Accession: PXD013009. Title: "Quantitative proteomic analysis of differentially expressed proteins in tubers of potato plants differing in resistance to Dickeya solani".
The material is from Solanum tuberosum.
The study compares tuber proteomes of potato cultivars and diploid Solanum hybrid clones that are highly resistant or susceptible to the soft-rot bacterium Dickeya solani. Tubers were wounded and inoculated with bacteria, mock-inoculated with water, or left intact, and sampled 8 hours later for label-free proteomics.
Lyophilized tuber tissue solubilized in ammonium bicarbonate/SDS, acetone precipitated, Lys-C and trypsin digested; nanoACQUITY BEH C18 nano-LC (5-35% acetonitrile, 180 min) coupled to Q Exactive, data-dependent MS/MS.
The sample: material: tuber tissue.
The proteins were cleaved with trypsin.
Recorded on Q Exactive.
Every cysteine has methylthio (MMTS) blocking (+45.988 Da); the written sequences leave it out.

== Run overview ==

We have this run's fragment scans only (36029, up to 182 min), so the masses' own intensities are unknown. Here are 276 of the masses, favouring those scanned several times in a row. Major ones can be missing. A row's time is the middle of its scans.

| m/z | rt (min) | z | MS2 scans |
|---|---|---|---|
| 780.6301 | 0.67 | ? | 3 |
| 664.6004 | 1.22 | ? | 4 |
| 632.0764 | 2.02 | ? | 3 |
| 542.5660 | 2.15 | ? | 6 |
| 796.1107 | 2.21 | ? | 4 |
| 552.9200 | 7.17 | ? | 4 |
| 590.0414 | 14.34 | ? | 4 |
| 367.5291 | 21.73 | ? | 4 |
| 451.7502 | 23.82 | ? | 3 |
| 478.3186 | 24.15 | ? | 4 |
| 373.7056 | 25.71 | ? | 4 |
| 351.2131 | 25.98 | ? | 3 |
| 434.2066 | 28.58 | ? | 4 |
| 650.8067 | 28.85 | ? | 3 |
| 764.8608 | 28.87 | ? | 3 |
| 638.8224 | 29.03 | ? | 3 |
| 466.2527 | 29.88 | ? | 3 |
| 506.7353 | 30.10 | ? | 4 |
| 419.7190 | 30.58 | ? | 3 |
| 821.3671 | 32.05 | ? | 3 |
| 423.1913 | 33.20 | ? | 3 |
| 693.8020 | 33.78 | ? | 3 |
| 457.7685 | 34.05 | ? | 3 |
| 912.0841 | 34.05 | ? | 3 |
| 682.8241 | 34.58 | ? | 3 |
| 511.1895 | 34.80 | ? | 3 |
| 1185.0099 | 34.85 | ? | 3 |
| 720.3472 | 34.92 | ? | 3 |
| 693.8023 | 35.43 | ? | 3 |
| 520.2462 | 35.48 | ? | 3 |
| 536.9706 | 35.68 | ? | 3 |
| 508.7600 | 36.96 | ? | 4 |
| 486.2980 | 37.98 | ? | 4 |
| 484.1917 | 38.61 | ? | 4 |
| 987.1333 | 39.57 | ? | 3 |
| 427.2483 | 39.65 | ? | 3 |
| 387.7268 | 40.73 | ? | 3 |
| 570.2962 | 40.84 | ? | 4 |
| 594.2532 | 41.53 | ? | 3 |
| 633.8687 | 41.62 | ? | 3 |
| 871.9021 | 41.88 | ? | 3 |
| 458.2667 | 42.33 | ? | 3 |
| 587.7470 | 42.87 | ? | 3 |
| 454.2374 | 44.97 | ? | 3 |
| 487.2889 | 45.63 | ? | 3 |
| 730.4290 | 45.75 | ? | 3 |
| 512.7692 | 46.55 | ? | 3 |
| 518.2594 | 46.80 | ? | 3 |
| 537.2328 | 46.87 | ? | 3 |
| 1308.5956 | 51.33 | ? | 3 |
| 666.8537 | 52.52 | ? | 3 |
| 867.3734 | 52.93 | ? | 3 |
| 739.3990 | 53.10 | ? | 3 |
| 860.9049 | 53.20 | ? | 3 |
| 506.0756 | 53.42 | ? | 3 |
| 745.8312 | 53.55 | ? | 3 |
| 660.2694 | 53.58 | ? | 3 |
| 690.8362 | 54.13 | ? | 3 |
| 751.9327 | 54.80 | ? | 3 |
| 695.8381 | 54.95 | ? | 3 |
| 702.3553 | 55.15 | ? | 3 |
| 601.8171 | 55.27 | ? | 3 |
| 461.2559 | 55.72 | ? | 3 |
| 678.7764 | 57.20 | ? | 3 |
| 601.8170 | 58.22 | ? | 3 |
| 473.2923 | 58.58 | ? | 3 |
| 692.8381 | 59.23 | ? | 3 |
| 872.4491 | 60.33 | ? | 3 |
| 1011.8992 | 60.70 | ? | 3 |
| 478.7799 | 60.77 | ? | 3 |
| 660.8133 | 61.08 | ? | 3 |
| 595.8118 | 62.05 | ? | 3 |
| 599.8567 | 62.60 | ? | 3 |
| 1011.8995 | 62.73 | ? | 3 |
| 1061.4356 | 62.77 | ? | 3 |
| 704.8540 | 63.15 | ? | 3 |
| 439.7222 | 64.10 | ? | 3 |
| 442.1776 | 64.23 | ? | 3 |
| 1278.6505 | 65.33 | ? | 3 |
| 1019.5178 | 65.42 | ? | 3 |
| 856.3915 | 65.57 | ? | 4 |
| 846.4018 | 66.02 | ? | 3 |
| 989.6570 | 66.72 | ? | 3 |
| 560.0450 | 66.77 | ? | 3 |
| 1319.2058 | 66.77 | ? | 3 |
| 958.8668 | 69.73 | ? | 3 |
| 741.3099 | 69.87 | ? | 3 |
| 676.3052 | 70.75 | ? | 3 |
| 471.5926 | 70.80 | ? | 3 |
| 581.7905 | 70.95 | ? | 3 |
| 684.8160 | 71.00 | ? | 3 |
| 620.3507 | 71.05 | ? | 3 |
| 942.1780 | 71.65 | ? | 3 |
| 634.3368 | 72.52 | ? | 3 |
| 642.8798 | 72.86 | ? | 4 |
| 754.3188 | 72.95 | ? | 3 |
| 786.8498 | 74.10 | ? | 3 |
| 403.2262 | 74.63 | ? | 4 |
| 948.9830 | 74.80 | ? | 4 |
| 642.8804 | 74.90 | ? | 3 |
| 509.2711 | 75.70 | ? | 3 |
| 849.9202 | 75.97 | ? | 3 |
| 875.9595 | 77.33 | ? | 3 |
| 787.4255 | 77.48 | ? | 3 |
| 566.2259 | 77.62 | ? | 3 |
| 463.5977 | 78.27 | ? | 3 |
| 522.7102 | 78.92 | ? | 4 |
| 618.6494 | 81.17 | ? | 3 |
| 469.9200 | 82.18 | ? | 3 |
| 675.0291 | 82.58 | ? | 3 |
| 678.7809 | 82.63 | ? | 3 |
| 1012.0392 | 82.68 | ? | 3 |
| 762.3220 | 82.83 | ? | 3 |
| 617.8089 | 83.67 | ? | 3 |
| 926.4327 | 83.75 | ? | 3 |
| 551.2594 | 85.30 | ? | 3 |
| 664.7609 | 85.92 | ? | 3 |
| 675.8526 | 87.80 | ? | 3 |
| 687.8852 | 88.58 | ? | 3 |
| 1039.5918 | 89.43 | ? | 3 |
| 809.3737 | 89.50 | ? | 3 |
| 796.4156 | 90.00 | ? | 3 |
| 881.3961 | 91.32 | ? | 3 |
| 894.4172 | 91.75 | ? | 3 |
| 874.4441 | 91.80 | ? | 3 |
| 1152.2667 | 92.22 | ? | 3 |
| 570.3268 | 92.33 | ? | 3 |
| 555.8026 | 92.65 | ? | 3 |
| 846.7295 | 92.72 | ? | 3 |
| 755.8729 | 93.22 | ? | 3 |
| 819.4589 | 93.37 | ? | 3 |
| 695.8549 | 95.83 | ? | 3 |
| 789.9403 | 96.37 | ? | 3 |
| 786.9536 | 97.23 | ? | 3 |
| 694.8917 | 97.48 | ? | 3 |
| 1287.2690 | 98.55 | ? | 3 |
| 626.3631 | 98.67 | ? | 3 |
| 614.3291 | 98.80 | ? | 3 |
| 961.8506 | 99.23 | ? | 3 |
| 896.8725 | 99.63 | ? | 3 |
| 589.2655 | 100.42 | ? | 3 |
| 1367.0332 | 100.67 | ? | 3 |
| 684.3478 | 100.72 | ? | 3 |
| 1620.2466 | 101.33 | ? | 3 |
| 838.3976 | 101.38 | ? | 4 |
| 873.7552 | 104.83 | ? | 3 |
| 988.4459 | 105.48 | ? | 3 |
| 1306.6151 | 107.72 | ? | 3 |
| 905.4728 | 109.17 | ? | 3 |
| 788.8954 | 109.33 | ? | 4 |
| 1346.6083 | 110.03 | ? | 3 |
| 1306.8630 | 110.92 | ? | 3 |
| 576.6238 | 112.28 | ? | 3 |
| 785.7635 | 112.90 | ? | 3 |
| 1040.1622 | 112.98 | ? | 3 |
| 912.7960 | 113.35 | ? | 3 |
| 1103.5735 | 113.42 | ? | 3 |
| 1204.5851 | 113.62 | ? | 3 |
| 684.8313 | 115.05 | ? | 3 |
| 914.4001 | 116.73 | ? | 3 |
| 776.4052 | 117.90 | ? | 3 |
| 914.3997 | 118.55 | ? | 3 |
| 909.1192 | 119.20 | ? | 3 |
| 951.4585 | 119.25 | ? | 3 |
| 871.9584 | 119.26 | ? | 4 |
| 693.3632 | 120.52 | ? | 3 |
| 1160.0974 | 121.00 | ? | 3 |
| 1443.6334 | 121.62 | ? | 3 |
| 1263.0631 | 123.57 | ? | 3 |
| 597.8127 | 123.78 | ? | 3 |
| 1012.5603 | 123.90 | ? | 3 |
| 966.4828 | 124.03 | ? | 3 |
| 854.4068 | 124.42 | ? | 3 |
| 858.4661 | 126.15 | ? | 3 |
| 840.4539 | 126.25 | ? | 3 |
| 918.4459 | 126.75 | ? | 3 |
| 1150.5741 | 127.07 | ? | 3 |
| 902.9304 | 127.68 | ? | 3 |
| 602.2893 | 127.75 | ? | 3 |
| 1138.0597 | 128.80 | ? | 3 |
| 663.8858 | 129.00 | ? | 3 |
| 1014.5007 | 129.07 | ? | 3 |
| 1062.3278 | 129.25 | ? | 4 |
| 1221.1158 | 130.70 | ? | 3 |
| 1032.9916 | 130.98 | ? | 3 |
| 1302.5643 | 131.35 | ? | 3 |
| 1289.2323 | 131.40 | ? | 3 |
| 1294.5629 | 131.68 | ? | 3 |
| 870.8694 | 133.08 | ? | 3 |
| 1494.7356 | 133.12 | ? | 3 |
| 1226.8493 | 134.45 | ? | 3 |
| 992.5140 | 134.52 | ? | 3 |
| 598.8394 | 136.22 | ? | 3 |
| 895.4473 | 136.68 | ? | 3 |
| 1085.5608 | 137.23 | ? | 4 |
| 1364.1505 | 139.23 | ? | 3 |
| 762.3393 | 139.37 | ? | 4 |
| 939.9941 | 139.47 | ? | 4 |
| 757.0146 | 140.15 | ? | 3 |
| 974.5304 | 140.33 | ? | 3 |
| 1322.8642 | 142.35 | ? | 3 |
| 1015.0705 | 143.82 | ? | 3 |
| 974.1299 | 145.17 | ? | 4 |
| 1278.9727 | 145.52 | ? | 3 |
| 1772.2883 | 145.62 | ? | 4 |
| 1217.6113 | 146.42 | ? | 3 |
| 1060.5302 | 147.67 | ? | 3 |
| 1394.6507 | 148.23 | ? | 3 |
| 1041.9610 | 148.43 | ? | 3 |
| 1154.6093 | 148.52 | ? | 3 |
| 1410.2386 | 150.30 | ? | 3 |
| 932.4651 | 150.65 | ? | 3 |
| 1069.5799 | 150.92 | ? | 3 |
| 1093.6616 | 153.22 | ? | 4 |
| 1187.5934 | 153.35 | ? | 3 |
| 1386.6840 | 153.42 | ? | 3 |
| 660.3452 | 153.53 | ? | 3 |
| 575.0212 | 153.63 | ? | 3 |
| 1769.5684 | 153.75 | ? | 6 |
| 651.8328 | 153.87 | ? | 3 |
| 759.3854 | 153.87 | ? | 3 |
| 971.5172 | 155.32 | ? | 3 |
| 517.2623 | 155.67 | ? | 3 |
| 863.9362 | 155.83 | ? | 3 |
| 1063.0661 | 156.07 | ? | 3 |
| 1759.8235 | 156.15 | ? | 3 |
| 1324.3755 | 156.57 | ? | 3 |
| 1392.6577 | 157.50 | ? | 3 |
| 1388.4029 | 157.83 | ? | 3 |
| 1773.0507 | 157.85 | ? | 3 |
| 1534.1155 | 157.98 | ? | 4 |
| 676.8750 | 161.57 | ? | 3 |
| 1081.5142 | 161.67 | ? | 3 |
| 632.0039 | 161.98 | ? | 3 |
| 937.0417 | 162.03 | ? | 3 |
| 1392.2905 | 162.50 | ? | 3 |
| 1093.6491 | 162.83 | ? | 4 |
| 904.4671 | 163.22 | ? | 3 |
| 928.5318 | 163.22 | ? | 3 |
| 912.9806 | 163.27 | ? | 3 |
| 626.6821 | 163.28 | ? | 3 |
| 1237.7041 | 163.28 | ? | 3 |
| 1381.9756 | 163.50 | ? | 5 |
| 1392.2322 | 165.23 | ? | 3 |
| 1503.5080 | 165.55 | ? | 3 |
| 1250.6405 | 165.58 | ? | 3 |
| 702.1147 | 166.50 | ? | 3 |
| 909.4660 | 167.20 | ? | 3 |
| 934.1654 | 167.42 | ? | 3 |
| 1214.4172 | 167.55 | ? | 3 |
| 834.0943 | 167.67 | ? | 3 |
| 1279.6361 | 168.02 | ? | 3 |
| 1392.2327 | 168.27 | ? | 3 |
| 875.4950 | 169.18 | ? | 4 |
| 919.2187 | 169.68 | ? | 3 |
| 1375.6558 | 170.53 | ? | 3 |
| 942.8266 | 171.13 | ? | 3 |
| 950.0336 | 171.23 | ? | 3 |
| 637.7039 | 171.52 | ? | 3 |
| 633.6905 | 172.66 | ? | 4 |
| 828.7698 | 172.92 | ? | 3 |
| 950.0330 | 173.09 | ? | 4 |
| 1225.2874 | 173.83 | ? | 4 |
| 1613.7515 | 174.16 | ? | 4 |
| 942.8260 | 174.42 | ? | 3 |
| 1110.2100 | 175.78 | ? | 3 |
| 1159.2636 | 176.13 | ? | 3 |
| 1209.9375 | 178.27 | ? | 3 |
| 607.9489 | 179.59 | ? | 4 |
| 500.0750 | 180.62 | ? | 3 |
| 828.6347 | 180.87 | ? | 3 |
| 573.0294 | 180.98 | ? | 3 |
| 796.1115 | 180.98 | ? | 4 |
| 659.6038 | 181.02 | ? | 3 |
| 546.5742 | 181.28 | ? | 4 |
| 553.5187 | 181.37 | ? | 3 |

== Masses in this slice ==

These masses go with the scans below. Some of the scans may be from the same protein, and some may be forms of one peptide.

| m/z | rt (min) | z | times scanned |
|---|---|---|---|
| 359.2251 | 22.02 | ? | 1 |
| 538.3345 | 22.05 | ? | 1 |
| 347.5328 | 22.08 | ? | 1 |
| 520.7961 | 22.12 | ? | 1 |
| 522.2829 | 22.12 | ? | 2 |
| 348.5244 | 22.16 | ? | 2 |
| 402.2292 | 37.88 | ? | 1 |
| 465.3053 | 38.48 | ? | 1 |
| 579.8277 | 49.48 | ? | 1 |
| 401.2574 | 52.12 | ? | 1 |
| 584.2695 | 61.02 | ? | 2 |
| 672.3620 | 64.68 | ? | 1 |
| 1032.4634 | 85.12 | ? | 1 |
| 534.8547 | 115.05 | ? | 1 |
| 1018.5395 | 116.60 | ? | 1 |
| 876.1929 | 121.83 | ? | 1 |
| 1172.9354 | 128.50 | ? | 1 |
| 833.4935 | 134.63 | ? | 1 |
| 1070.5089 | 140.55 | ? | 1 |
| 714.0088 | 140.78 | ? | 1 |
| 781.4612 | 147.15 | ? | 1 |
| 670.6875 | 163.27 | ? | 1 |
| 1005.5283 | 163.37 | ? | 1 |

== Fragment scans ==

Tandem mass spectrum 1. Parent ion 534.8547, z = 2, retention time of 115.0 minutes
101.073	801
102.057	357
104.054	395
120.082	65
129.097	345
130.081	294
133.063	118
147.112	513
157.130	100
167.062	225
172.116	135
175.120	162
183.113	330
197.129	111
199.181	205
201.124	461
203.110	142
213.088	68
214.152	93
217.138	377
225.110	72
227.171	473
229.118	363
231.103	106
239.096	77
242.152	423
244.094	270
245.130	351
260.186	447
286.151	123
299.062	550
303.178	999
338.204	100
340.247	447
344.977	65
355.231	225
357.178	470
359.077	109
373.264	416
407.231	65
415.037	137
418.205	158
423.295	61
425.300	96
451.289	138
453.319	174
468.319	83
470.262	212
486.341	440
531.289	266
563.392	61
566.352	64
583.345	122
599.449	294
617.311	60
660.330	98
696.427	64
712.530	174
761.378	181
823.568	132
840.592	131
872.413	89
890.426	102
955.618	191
Fragment ions: 147.112 = y1 | 201.124 = a2 | 229.118 = b2 | 355.231 = internal QLL | 357.178 = b3 | 468.319 = internal QLLL | 470.262 = b4 | 583.345 = b5 | 599.449 = y5 | 696.427 = b6 | 712.530 = y6 | 823.568 = y7-NH3 | 840.592 = y7 | 955.618 = y8
Ranked matches:
1. LDQLLLLLK: 99%

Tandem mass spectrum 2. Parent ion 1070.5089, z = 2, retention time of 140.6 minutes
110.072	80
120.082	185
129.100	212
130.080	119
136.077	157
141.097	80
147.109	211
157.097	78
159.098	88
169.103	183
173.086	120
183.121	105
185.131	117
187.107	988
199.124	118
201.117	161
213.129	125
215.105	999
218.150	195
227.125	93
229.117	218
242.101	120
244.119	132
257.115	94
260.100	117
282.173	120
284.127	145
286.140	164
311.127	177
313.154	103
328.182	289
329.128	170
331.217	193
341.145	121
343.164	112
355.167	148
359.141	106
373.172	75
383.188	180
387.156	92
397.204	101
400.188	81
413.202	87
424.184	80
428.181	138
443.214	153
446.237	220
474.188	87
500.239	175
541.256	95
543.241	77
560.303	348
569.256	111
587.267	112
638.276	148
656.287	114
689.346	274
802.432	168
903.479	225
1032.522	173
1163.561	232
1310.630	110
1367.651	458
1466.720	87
Fragment ions: 120.082 = immonium F | 157.097 = internal VG | 187.107 = a2 | 215.105 = b2 | 218.150 = y2 | 229.117 = internal LD | 286.140 = internal LDG | 373.172 = internal LDGS | 443.214 = b4 | 500.239 = b5 | 560.303 = y5 | 569.256 = b6-H2O | 587.267 = b6 | 656.287 = b7-H2O | 689.346 = y6 | 802.432 = y7 | 903.479 = y8 | 1032.522 = y9 | 1163.561 = y10 | 1310.630 = y11 | 1367.651 = y12 | 1466.720 = y13
Ranked matches:
1. DVLDGSSVGFMETLENDLAK: 99%

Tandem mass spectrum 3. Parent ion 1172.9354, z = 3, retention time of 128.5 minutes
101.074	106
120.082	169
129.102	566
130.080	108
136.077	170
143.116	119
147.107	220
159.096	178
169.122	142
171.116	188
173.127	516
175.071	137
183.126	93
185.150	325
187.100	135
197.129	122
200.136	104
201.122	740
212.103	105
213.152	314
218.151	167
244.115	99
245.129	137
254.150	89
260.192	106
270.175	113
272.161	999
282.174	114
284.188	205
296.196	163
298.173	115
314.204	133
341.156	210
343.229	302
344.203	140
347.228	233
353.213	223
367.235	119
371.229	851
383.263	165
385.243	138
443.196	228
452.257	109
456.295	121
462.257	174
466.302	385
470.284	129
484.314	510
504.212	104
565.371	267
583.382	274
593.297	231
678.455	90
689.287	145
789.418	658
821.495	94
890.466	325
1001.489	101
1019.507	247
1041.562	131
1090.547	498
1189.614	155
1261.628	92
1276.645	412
Fragment ions: 129.102 = y1-H2O | 136.077 = immonium Y | 173.127 = a2 | 197.129 = internal PV | 201.122 = b2 | 212.103 = internal PN | 254.150 = b3-H2O | 272.161 = b3 | 347.228 = y3 | 371.229 = b4 | 383.263 = internal VAVI | 443.196 = internal PVMD | 462.257 = y4 | 466.302 = b5-H2O | 484.314 = b5 | 504.212 = internal PNEY | 565.371 = b6-H2O | 583.382 = b6 | 593.297 = y5 | 678.455 = b7-H2O | 689.287 = internal PNEYNA | 789.418 = y7 | 890.466 = y8 | 1001.489 = y9-H2O | 1019.507 = y9 | 1090.547 = y10 | 1189.614 = y11 | 1276.645 = y12
Ranked matches:
1. TVAVIVLDGWGEAKPNEYNAISVAETPVMDSLK: 90%

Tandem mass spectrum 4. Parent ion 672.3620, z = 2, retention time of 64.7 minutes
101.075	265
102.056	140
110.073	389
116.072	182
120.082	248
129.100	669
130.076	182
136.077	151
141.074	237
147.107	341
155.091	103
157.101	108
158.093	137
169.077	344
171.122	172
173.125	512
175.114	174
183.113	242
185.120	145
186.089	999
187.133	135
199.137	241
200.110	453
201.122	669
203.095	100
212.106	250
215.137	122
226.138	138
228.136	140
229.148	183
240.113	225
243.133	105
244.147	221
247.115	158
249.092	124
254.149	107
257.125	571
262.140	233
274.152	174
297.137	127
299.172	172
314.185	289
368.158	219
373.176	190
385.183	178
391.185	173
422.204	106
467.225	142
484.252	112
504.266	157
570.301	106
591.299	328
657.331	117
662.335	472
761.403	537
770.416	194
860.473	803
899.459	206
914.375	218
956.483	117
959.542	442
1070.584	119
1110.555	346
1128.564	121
Fragment ions: 102.056 = immonium E | 158.093 = a2 | 186.089 = b2 | 257.125 = b3 | 262.140 = y2 | 299.172 = internal AQV | 368.158 = b4-NH3 | 373.176 = y3-H2O | 385.183 = b4 | 391.185 = y3 | 467.225 = b5-NH3 | 484.252 = b5 | 504.266 = y4 | 591.299 = y5 | 662.335 = y6 | 761.403 = y7 | 860.473 = y8 | 959.542 = y9 | 1070.584 = y10-NH3
Ranked matches:
1. ANAQVVVASLEDK: 99%

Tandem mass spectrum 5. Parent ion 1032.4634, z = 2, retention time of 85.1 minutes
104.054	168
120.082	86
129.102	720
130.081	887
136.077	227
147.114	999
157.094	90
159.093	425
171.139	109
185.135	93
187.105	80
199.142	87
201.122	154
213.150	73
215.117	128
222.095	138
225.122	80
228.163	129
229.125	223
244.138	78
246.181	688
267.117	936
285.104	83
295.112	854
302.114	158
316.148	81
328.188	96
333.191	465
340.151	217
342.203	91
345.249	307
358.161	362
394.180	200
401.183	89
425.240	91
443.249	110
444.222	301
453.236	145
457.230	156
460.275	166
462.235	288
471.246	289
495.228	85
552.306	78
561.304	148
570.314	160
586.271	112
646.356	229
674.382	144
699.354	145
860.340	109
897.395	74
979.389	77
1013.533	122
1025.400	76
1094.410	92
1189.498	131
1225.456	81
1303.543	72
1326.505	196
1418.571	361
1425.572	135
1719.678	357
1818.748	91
Fragment ions: 104.054 = immonium M | 129.102 = y1-H2O | 136.077 = immonium Y | 147.114 = y1 | 159.093 = immonium W | 201.122 = internal VT | 246.181 = y2 | 267.117 = a2 | 295.112 = b2 | 302.114 = internal DW | 345.249 = y3 | 394.180 = b3 | 401.183 = internal WDV | 443.249 = y4-NH3 | 460.275 = y4 | 495.228 = b4 | 646.356 = y5 | 860.340 = b13^2 | 897.395 = b7 | 1189.498 = b9 | 1303.543 = b10 | 1418.571 = b11 | 1719.678 = b13 | 1818.748 = b14
Ranked matches:
1. MYVTMDRYENDWDVVK: 99%

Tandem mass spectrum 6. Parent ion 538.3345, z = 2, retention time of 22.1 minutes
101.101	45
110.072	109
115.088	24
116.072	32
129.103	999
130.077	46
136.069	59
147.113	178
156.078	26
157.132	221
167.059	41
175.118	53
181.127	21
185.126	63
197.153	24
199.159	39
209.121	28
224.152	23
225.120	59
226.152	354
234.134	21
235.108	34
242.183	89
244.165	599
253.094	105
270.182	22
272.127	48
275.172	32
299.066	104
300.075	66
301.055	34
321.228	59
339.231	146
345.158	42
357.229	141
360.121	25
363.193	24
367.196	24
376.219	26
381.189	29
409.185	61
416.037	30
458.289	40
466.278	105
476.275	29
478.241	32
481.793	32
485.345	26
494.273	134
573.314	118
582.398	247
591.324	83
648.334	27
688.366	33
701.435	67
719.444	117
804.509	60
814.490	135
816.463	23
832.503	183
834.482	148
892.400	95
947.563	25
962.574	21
Fragment ions: 110.072 = immonium H | 129.103 = y1-H2O | 147.113 = y1 | 242.183 = b2 | 244.165 = y2 | 381.189 = internal KDH | 466.278 = a4 | 478.241 = internal KDHP | 481.793 = y8^2 | 485.345 = y4 | 494.273 = b4 | 573.314 = b5-H2O | 582.398 = y5 | 591.324 = b5 | 804.509 = a7 | 814.490 = b7-H2O | 816.463 = y7-H2O | 832.503 = b7 | 834.482 = y7 | 962.574 = y8
Ranked matches:
1. LKDHPKLPK: 99%

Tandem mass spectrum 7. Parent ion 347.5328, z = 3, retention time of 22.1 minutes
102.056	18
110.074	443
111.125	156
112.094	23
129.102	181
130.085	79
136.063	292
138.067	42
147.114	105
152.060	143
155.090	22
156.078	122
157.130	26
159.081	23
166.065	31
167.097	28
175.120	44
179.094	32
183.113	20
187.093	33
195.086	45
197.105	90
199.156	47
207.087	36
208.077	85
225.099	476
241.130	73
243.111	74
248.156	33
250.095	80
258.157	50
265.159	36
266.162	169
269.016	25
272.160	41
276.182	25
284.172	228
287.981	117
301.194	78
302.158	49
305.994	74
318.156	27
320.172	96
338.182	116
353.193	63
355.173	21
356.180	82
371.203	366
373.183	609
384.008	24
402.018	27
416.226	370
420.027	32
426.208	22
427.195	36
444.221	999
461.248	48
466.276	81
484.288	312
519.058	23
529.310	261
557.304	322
Fragment ions: 110.074 = immonium H | 129.102 = y1-H2O | 130.085 = y1-NH3 | 147.114 = y1 | 187.093 = b3^2 | 197.105 = internal SH-CO | 207.087 = internal SH-H2O | 225.099 = internal SH | 241.130 = b2-NH3 | 258.157 = b2 | 266.162 = y2-H2O | 284.172 = y2 | 320.172 = internal LSH-H2O | 338.182 = internal LSH | 353.193 = y3-H2O | 355.173 = b3-H2O | 371.203 = y3 | 373.183 = b3 | 416.226 = a4 | 426.208 = b4-H2O | 427.195 = b4-NH3 | 444.221 = b4 | 466.276 = y4-H2O | 484.288 = y4 | 529.310 = a5 | 557.304 = b5
Ranked matches:
1. TRDAILSHK: 99%

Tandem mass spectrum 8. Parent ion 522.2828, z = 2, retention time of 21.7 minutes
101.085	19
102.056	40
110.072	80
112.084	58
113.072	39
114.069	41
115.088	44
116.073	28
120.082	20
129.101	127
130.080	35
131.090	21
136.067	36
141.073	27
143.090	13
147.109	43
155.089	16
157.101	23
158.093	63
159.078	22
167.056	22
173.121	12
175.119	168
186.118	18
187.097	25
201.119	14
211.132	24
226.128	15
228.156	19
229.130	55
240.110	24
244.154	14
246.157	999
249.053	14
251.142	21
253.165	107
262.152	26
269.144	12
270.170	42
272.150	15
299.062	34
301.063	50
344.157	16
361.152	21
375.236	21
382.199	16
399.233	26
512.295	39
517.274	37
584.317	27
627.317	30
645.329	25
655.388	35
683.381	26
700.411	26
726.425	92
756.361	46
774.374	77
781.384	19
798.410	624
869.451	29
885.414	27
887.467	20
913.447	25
Fragment ions: 102.056 = immonium E | 158.093 = y1-NH3 | 175.119 = y1 | 229.130 = y2-NH3 | 246.157 = y2 | 253.165 = b2-NH3 | 344.157 = y3-NH3 | 399.233 = b3 | 517.274 = y5 | 584.317 = b5 | 627.317 = y6-H2O | 645.329 = y6 | 655.388 = a6 | 683.381 = b6 | 756.361 = y7-H2O | 774.374 = y7 | 781.384 = b7-NH3 | 798.410 = b7 | 869.451 = b8 | 913.447 = y8-NH3
Ranked matches:
1. LREQGVDAR: 99%

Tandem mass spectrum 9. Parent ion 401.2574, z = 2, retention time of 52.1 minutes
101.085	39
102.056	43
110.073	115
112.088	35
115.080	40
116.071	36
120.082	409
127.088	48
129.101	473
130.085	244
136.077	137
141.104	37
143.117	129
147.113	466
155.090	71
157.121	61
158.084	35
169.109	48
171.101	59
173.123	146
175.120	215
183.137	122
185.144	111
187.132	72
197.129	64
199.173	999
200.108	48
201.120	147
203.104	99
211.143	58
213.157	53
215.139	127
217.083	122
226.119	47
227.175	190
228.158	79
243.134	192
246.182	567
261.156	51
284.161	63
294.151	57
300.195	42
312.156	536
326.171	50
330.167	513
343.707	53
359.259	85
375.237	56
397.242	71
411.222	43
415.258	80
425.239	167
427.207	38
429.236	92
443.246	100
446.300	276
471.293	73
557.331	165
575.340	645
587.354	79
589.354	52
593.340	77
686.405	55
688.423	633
Fragment ions: 102.056 = immonium E | 129.101 = y1-H2O | 130.085 = y1-NH3 | 147.113 = y1 | 215.139 = y4-NH3^2 | 227.175 = b2 | 246.182 = y2 | 312.156 = internal LES-H2O | 330.167 = internal LES | 359.259 = y3 | 415.258 = a4 | 425.239 = b4-H2O | 429.236 = internal ESIV | 443.246 = b4 | 446.300 = y4 | 557.331 = y5-H2O | 575.340 = y5 | 688.423 = y6
Ranked matches:
1. ILESIVK: 99%

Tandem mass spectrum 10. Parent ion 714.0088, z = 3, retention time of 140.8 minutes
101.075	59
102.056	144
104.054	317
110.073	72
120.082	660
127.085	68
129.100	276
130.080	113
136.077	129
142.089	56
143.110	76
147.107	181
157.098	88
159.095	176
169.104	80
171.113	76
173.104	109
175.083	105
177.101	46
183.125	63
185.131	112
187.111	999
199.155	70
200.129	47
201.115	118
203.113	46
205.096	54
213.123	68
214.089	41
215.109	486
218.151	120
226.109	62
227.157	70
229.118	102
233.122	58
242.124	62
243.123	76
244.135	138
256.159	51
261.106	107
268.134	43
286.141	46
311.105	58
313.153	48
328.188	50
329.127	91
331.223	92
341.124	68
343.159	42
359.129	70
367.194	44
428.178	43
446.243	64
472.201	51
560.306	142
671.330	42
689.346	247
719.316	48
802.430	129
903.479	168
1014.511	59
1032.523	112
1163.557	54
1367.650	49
Same neutral mass as scan 2, at another charge and at about the same time. Recurring here: scan 2's y2, y5, y6, y7, y8, y9, y10 and y12.
Fragment ions: 102.056 = immonium E | 104.054 = immonium M | 120.082 = immonium F | 157.098 = internal VG | 177.101 = internal GF-CO | 187.111 = a2 | 205.096 = internal GF | 218.151 = y2 | 229.118 = internal LD | 286.141 = internal LDG | 328.188 = b3 | 343.159 = internal NDL | 472.201 = internal LEND | 560.306 = y5 | 671.330 = y6-H2O | 689.346 = y6 | 802.430 = y7 | 903.479 = y8 | 1014.511 = y9-H2O | 1032.523 = y9 | 1163.557 = y10 | 1367.650 = y12
Ranked matches:
1. DVLDGSSVGFMETLENDLAK: 90%

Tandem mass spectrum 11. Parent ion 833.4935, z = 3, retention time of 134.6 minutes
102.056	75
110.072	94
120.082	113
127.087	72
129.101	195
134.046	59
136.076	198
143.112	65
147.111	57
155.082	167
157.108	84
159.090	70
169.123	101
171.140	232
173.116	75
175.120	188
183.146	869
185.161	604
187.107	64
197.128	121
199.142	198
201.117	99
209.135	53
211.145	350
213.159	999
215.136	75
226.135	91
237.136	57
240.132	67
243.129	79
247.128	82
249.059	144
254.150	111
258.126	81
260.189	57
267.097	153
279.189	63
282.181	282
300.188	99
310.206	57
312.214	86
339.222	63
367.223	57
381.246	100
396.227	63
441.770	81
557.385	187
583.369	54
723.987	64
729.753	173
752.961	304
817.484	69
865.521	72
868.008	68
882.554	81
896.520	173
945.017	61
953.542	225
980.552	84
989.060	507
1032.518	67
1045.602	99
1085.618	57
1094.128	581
Fragment ions: 102.056 = immonium E | 157.108 = y1-H2O | 175.120 = y1 | 213.159 = b2 | 282.181 = internal PIA | 396.227 = internal PIAN | 557.385 = y4 | 583.369 = y10^2 | 729.753 = y20^3 | 752.961 = y13^2 | 817.484 = y14^2 | 865.521 = b9 | 868.008 = y15^2 | 882.554 = y7 | 896.520 = y16^2 | 945.017 = y17-NH3^2 | 953.542 = y17^2 | 980.552 = y18-NH3^2 | 989.060 = y18^2 | 1045.602 = y19^2 | 1085.618 = y20-NH3^2 | 1094.128 = y20^2
Ranked matches:
1. VLVPIANGTEPIEAIVPIDILRR: 99%

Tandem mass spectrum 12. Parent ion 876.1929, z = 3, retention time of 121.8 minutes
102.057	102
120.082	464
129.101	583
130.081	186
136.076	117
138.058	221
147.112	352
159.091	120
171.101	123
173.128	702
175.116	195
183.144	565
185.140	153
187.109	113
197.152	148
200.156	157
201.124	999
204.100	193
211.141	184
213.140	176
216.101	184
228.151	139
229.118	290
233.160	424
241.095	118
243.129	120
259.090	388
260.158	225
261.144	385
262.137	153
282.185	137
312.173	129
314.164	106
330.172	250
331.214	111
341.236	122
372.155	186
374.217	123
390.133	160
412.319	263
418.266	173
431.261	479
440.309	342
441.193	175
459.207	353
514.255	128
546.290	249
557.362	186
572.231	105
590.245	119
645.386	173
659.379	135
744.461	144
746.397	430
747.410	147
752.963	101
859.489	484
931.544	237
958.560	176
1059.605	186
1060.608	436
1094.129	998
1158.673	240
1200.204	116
Compared with scan 11, the neutral mass is about 128.10 Da heavier. Shared peaks include scan 11's y1, y13^2 and y20^2.
Fragment ions: 175.116 = y1 | 211.141 = b2-NH3 | 331.214 = y2 | 418.266 = b8^2 | 744.461 = y13-NH3^2 | 752.963 = y13^2 | 859.489 = y15-NH3^2 | 1094.129 = y20^2 | 1200.204 = y22^2
Ranked matches:
1. KVLVPIANGTEPIEAIVPIDILRR: 80%
2. anything else: 20%

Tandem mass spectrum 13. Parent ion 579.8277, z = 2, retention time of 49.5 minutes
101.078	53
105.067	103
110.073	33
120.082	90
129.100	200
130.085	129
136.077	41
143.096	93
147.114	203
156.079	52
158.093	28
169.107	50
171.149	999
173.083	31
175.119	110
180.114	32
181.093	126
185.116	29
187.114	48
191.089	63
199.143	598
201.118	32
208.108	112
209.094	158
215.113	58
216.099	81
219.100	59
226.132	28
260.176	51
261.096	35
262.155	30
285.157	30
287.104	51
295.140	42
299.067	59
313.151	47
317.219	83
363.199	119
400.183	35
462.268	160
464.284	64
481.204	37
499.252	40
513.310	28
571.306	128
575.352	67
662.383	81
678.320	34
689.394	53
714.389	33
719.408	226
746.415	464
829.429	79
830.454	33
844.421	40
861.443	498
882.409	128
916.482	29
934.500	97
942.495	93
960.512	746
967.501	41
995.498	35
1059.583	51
Fragment ions: 158.093 = y1-NH3 | 171.149 = a2 | 175.119 = y1 | 199.143 = b2 | 285.157 = internal GNL | 363.199 = y3 | 400.183 = internal DGNL | 462.268 = y4 | 575.352 = y5 | 689.394 = y6 | 746.415 = y7 | 844.421 = y8-NH3 | 861.443 = y8 | 942.495 = y9-H2O | 960.512 = y9 | 1059.583 = y10
Ranked matches:
1. VVVDGNLVTSR: 99%

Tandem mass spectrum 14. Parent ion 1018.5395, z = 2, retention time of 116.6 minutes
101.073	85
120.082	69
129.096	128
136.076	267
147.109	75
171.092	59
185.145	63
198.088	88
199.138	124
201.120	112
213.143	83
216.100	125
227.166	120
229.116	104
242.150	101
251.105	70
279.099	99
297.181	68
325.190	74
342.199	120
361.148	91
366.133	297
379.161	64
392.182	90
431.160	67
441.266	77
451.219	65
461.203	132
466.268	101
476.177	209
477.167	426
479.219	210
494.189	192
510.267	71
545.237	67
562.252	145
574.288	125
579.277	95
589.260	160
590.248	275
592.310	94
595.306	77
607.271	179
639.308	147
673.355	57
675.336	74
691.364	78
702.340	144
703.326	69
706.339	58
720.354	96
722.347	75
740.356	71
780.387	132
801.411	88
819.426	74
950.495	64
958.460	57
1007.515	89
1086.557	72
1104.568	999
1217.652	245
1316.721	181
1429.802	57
Fragment ions: 120.082 = immonium F | 136.076 = immonium Y | 198.088 = b2-H2O | 216.100 = b2 | 229.116 = internal DL | 251.105 = internal SY | 279.099 = internal YD | 325.190 = internal LPGG | 361.148 = b3-H2O | 366.133 = internal SYD | 379.161 = b3 | 392.182 = internal YDL | 466.268 = y4 | 476.177 = b4-H2O | 494.189 = b4 | 579.277 = a5 | 589.260 = b5-H2O | 590.248 = b5-NH3 | 595.306 = y5 | 607.271 = b5 | 702.340 = b6-H2O | 703.326 = b6-NH3 | 706.339 = y7-NH3 | 720.354 = b6 | 780.387 = y8 | 801.411 = b7-H2O | 819.426 = b7 | 950.495 = y10 | 1007.515 = y11 | 1086.557 = y12-H2O | 1104.568 = y12 | 1217.652 = y13 | 1316.721 = y14 | 1429.802 = y15
Ranked matches:
1. QSYDLIVLPGGLGGAETFAK: 99%

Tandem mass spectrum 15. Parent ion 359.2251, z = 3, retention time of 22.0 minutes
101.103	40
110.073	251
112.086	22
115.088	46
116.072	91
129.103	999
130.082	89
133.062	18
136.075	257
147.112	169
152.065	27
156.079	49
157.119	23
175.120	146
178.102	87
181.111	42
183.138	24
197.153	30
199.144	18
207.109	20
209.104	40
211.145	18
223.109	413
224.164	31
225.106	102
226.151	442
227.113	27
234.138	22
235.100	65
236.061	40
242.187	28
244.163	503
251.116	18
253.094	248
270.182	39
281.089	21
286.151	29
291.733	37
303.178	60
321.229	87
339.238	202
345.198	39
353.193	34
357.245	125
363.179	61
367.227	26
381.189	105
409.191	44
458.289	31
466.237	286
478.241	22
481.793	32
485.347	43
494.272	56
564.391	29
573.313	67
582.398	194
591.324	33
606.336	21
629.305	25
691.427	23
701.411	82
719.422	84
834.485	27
Same neutral mass as scan 6, in a different charge state and at about the same time. Recurring here: scan 6's b4, b5, y1, y2, y4, y5, y7 and y8^2.
Fragment ions: 110.073 = immonium H | 129.103 = y1-H2O | 147.112 = y1 | 242.187 = b2 | 244.163 = y2 | 339.238 = y3-H2O | 357.245 = y3 | 381.189 = internal KDH | 478.241 = internal KDHP | 481.793 = y8^2 | 485.347 = y4 | 494.272 = b4 | 573.313 = b5-H2O | 582.398 = y5 | 591.324 = b5 | 691.427 = a6 | 701.411 = b6-H2O | 719.422 = b6 | 834.485 = y7
Ranked matches:
1. LKDHPKLPK: 99%

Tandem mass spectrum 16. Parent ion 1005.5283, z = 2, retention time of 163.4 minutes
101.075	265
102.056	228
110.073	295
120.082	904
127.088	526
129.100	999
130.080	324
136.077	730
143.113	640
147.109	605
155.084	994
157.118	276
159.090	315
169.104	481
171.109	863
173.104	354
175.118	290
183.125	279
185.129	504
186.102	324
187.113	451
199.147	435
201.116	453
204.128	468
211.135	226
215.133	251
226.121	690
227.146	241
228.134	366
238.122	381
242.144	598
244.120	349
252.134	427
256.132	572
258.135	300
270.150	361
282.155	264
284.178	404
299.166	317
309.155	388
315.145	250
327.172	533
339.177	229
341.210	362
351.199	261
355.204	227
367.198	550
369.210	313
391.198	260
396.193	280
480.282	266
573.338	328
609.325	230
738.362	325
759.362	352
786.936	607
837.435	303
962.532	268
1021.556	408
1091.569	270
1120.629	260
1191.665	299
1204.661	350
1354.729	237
Fragment ions: 102.056 = immonium E | 127.088 = a2 | 136.077 = immonium Y | 155.084 = b2 | 226.121 = b3 | 309.155 = b4-H2O | 327.172 = b4 | 367.198 = y3 | 396.193 = b5-H2O | 480.282 = y4 | 609.325 = y5 | 738.362 = y6 | 837.435 = y7 | 1021.556 = y9 | 1120.629 = y10 | 1191.665 = y11 | 1354.729 = y12
Ranked matches:
1. GPATSIEYAVALVEELYGK: 99%

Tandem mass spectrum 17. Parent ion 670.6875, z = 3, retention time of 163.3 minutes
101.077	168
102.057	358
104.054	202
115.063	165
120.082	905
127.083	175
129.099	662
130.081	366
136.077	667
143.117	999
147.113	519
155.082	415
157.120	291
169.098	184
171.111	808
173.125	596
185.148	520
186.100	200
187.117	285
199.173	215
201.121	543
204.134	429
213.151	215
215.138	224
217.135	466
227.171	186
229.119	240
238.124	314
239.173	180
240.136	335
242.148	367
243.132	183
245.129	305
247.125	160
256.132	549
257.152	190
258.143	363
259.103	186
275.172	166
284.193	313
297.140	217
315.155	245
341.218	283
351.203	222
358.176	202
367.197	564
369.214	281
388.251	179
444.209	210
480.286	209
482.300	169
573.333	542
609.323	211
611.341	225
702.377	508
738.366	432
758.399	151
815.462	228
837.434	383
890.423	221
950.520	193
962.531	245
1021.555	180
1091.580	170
Same neutral mass as scan 16, at another charge and at about the same time. Shared peaks include that scan's b2, y3, y4, y5, y6, y7 and y9.
Fragment ions: 136.077 = immonium Y | 147.113 = y1 | 155.082 = b2 | 204.134 = y2 | 242.148 = internal AVA | 367.197 = y3 | 480.286 = y4 | 609.323 = y5 | 738.366 = y6 | 837.434 = y7 | 890.423 = b9 | 950.520 = y8 | 1021.555 = y9
Ranked matches:
1. GPATSIEYAVALVEELYGK: 99%

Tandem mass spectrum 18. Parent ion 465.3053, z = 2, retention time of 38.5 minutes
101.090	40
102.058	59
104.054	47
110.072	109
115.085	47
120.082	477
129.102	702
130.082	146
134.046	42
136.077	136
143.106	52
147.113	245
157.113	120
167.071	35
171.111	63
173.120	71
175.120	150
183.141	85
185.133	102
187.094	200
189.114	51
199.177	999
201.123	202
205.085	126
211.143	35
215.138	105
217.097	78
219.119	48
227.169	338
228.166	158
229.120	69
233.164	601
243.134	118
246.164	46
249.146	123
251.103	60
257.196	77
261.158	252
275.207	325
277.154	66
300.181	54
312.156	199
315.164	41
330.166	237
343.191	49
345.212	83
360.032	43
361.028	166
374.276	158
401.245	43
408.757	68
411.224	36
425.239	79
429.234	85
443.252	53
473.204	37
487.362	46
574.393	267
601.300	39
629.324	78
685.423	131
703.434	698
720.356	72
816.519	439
Compared with scan 9, the neutral mass is about 128.10 Da heavier. Shared peaks include scan 9's b4 and y1. Shifted by that mass: scan 9's y2 to 374.276 (y3 here), y3 to 487.362 (y4 here), y4 to 574.393 (y5 here), y5 to 703.434 (y6 here), y6 to 816.519 (y7 here).
Fragment ions: 129.102 = y1-H2O | 147.113 = y1 | 199.177 = a2 | 257.196 = y2-H2O | 275.207 = y2 | 312.156 = internal LES-H2O | 330.166 = internal LES | 374.276 = y3 | 425.239 = b4-H2O | 429.234 = internal ESIV | 443.252 = b4 | 487.362 = y4 | 574.393 = y5 | 685.423 = y6-H2O | 703.434 = y6 | 816.519 = y7
Ranked matches:
1. ILESIVKK: 99%

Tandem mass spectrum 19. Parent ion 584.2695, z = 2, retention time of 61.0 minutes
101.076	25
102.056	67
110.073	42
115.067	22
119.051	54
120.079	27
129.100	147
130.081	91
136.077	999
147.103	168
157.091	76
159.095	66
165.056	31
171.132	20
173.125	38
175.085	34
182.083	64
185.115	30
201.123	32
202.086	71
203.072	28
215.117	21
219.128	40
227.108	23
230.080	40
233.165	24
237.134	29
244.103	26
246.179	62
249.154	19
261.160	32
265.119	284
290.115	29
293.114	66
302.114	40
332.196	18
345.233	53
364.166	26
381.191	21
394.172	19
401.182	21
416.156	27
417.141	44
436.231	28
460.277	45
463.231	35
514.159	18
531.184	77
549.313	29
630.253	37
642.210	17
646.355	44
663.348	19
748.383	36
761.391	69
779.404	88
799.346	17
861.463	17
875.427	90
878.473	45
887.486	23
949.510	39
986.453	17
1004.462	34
Relative to scan 5, this peptide measures about 896.39 Da lighter. Recurring here: scan 5's y2, y4 and y5. Shifted by that mass: scan 5's b9 to 293.114 (b2 here).
Fragment ions: 102.056 = immonium E | 136.077 = immonium Y | 246.179 = y2 | 265.119 = a2 | 293.114 = b2 | 302.114 = internal DW | 381.191 = y6^2 | 401.182 = internal WDV | 416.156 = internal NDW | 417.141 = internal DWD | 460.277 = y4 | 531.184 = internal NDWD | 646.355 = y5 | 761.391 = y6 | 875.427 = y7 | 986.453 = y8-H2O | 1004.462 = y8
Ranked matches:
1. YENDWDVVK: 99%

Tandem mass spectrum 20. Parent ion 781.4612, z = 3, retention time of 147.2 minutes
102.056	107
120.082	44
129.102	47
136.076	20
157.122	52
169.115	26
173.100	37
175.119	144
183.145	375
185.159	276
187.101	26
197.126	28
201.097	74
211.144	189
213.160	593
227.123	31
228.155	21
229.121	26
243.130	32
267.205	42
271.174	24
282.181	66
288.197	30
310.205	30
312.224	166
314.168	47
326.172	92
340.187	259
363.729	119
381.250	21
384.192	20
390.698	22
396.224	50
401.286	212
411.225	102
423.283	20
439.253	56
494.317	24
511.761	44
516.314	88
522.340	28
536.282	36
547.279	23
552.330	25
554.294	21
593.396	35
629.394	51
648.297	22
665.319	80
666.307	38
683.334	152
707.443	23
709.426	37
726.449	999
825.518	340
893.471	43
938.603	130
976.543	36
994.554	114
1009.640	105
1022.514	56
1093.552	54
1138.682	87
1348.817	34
Compared with scan 11, this peptide measures about 156.10 Da lighter. Recurring here: scan 11's b2 and y1. Shifted by that mass: that scan's y4 to 401.286 (y3 here), y7 to 726.449 (y6 here).
Fragment ions: 102.056 = immonium E | 175.119 = y1 | 211.144 = internal PI | 213.160 = b2 | 271.174 = y2-NH3 | 282.181 = internal PIA | 312.224 = b3 | 314.168 = internal IEA | 326.172 = internal PID | 340.187 = internal EPI | 363.729 = y6^2 | 381.250 = internal VPIA | 396.224 = internal PIAN | 401.286 = y3 | 411.225 = internal PIEA | 439.253 = internal PIDI | 516.314 = y4 | 554.294 = internal PIANGT | 593.396 = b6 | 629.394 = y5 | 707.443 = b7 | 709.426 = y6-NH3 | 726.449 = y6 | 825.518 = y7 | 938.603 = y8 | 976.543 = b10-H2O | 994.554 = b10 | 1009.640 = y9 | 1138.682 = y10 | 1348.817 = y12
Ranked matches:
1. VLVPIANGTEPIEAIVPIDILR: 99%

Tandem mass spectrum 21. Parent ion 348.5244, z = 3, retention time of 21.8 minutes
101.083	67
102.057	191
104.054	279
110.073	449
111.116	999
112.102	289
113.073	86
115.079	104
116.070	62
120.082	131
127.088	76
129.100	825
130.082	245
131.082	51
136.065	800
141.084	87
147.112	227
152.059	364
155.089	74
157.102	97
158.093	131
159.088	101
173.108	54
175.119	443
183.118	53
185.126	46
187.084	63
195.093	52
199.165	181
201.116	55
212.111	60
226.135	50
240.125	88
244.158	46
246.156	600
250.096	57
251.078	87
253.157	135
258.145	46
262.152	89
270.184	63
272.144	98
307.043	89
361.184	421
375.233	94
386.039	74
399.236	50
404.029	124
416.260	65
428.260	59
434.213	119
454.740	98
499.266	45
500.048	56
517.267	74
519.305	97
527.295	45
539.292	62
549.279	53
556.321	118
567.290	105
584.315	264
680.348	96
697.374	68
Same neutral mass as scan 8, at another charge and at about the same time. The peaks in common include that scan's b3, b5, y1 and y2.
Fragment ions: 127.088 = b2-NH3^2 | 158.093 = y1-NH3 | 175.119 = y1 | 246.156 = y2 | 361.184 = y3 | 399.236 = b3 | 499.266 = y5-H2O | 527.295 = b4 | 556.321 = a5 | 567.290 = b5-NH3 | 584.315 = b5
Ranked matches:
1. LREQGVDAR: 99%

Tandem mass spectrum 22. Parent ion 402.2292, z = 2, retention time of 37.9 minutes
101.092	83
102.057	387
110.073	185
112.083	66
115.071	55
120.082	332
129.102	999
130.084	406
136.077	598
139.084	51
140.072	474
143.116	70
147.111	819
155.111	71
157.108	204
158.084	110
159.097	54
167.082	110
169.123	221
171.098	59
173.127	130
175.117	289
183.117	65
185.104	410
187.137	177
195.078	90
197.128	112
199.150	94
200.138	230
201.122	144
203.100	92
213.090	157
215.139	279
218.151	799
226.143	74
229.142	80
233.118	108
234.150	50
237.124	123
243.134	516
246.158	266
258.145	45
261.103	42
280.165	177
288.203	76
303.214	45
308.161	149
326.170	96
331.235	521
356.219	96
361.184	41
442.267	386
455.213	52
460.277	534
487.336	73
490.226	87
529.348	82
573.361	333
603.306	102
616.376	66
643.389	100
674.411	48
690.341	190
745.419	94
Fragment ions: 102.057 = a1 | 129.102 = y1-H2O | 130.084 = y1-NH3 | 147.111 = y1 | 200.138 = y2-H2O | 201.122 = y2-NH3 | 203.100 = a2 | 213.090 = b2-H2O | 218.151 = y2 | 326.170 = b3-H2O | 331.235 = y3 | 356.219 = internal LEL | 442.267 = y4-H2O | 455.213 = b4-H2O | 460.277 = y4 | 573.361 = y5 | 674.411 = y6
Ranked matches:
1. ETLELAK: 99%

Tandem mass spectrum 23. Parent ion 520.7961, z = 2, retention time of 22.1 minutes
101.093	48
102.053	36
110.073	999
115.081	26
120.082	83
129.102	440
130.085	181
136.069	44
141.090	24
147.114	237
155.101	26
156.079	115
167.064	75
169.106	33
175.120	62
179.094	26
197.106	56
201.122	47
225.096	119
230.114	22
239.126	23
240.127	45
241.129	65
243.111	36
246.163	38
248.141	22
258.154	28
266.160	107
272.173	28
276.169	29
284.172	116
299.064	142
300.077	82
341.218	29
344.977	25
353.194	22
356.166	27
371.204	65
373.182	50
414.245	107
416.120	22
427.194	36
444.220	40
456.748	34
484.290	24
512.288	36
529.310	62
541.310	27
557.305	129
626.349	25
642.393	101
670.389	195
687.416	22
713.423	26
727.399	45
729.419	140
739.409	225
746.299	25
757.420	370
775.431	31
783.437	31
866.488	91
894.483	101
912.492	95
Same neutral mass as scan 7, in a different charge state and at about the same time. Shared peaks include that scan's b2, b3, b4, b5, y1, y2, y3 and y4.
Fragment ions: 110.073 = immonium H | 129.102 = y1-H2O | 130.085 = y1-NH3 | 147.114 = y1 | 201.122 = internal LS | 225.096 = internal SH | 241.129 = b2-NH3 | 258.154 = b2 | 266.160 = y2-H2O | 284.172 = y2 | 353.194 = y3-H2O | 371.204 = y3 | 373.182 = b3 | 427.194 = b4-NH3 | 444.220 = b4 | 484.290 = y4 | 512.288 = prec-NH3^2 | 529.310 = a5 | 557.305 = b5 | 642.393 = a6 | 670.389 = b6 | 739.409 = b7-H2O | 757.420 = b7 | 783.437 = y7 | 866.488 = a8 | 894.483 = b8
Ranked matches:
1. TRDAILSHK: 99%

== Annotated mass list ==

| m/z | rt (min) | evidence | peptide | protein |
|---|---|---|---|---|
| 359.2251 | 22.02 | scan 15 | LKDHPKLPK | phosphoglycerate mutase (2,3-diphosphoglycerate-independent) (A0ABQ7UD06) |
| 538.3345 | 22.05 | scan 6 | LKDHPKLPK | phosphoglycerate mutase (2,3-diphosphoglycerate-independent) (A0ABQ7UD06) |
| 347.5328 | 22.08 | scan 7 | TRDAILSHK | phosphoglycerate mutase (2,3-diphosphoglycerate-independent) (A0ABQ7UD06) |
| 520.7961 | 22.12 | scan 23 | TRDAILSHK | phosphoglycerate mutase (2,3-diphosphoglycerate-independent) (A0ABQ7UD06) |
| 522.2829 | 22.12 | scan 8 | LREQGVDAR | phosphoglycerate mutase (2,3-diphosphoglycerate-independent) (A0ABQ7UD06) |
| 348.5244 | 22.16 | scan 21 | LREQGVDAR | phosphoglycerate mutase (2,3-diphosphoglycerate-independent) (A0ABQ7UD06) |
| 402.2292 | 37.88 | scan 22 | ETLELAK | DJ-1/PfpI domain-containing protein (A0ABQ7UDG0) |
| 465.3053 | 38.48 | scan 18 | ILESIVKK | DJ-1/PfpI domain-containing protein (A0ABQ7UDG0) |
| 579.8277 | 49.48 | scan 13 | VVVDGNLVTSR | DJ-1/PfpI domain-containing protein (A0ABQ7UDG0) |
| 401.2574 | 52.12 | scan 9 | ILESIVK | DJ-1/PfpI domain-containing protein (A0ABQ7UDG0) |
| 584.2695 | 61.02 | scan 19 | YENDWDVVK | phosphoglycerate mutase (2,3-diphosphoglycerate-independent) (A0ABQ7UD06) |
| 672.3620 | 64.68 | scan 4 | ANAQVVVASLEDK | DJ-1/PfpI domain-containing protein (A0ABQ7UDG0) |
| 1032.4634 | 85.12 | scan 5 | MYVTMDRYENDWDVVK | phosphoglycerate mutase (2,3-diphosphoglycerate-independent) (A0ABQ7UD06) |
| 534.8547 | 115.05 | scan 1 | LDQLLLLLK | phosphoglycerate mutase (2,3-diphosphoglycerate-independent) (A0ABQ7UD06) |
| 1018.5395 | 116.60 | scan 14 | QSYDLIVLPGGLGGAETFAK | DJ-1/PfpI domain-containing protein (A0ABQ7UDG0) |
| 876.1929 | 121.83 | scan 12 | KVLVPIANGTEPIEAIVPIDILRR (uncertain) | DJ-1/PfpI domain-containing protein (A0ABQ7UDG0), if the peptide is right |
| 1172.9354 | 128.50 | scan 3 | TVAVIVLDGWGEAKPNEYNAISVAETPVMDSLK | phosphoglycerate mutase (2,3-diphosphoglycerate-independent) (A0ABQ7UD06) |
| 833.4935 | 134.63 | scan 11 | VLVPIANGTEPIEAIVPIDILRR | DJ-1/PfpI domain-containing protein (A0ABQ7UDG0) |
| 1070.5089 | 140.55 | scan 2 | DVLDGSSVGFMETLENDLAK | phosphoglycerate mutase (2,3-diphosphoglycerate-independent) (A0ABQ7UD06) |
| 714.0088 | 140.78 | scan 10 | DVLDGSSVGFMETLENDLAK | phosphoglycerate mutase (2,3-diphosphoglycerate-independent) (A0ABQ7UD06) |
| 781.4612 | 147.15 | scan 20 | VLVPIANGTEPIEAIVPIDILR | DJ-1/PfpI domain-containing protein (A0ABQ7UDG0) |
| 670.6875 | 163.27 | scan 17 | GPATSIEYAVALVEELYGK | DJ-1/PfpI domain-containing protein (A0ABQ7UDG0) |
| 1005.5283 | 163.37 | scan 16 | GPATSIEYAVALVEELYGK | DJ-1/PfpI domain-containing protein (A0ABQ7UDG0) |

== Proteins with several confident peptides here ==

- Scans 1, 2, 3, 5, 6, 7, 8, 10, 15, 19, 21 and 23: 8 peptides of phosphoglycerate mutase (2,3-diphosphoglycerate-independent) (KY290_032755, A0ABQ7UD06). These scans cover residues 10-18, 21-53, 143-151, 171-199, 207-222 and 410-418 of its 559 residues.
- Scans 4, 9, 11, 13, 14, 16, 17, 18, 20 and 22: 9 peptides of DJ-1/PfpI domain-containing protein (KY290_032885, A0ABQ7UDG0). These scans cover residues 8-30, 88-95, 157-175, 236-248, 271-290, 350-360 and 381-387 of its 391 residues. Scan 12 may belong here too.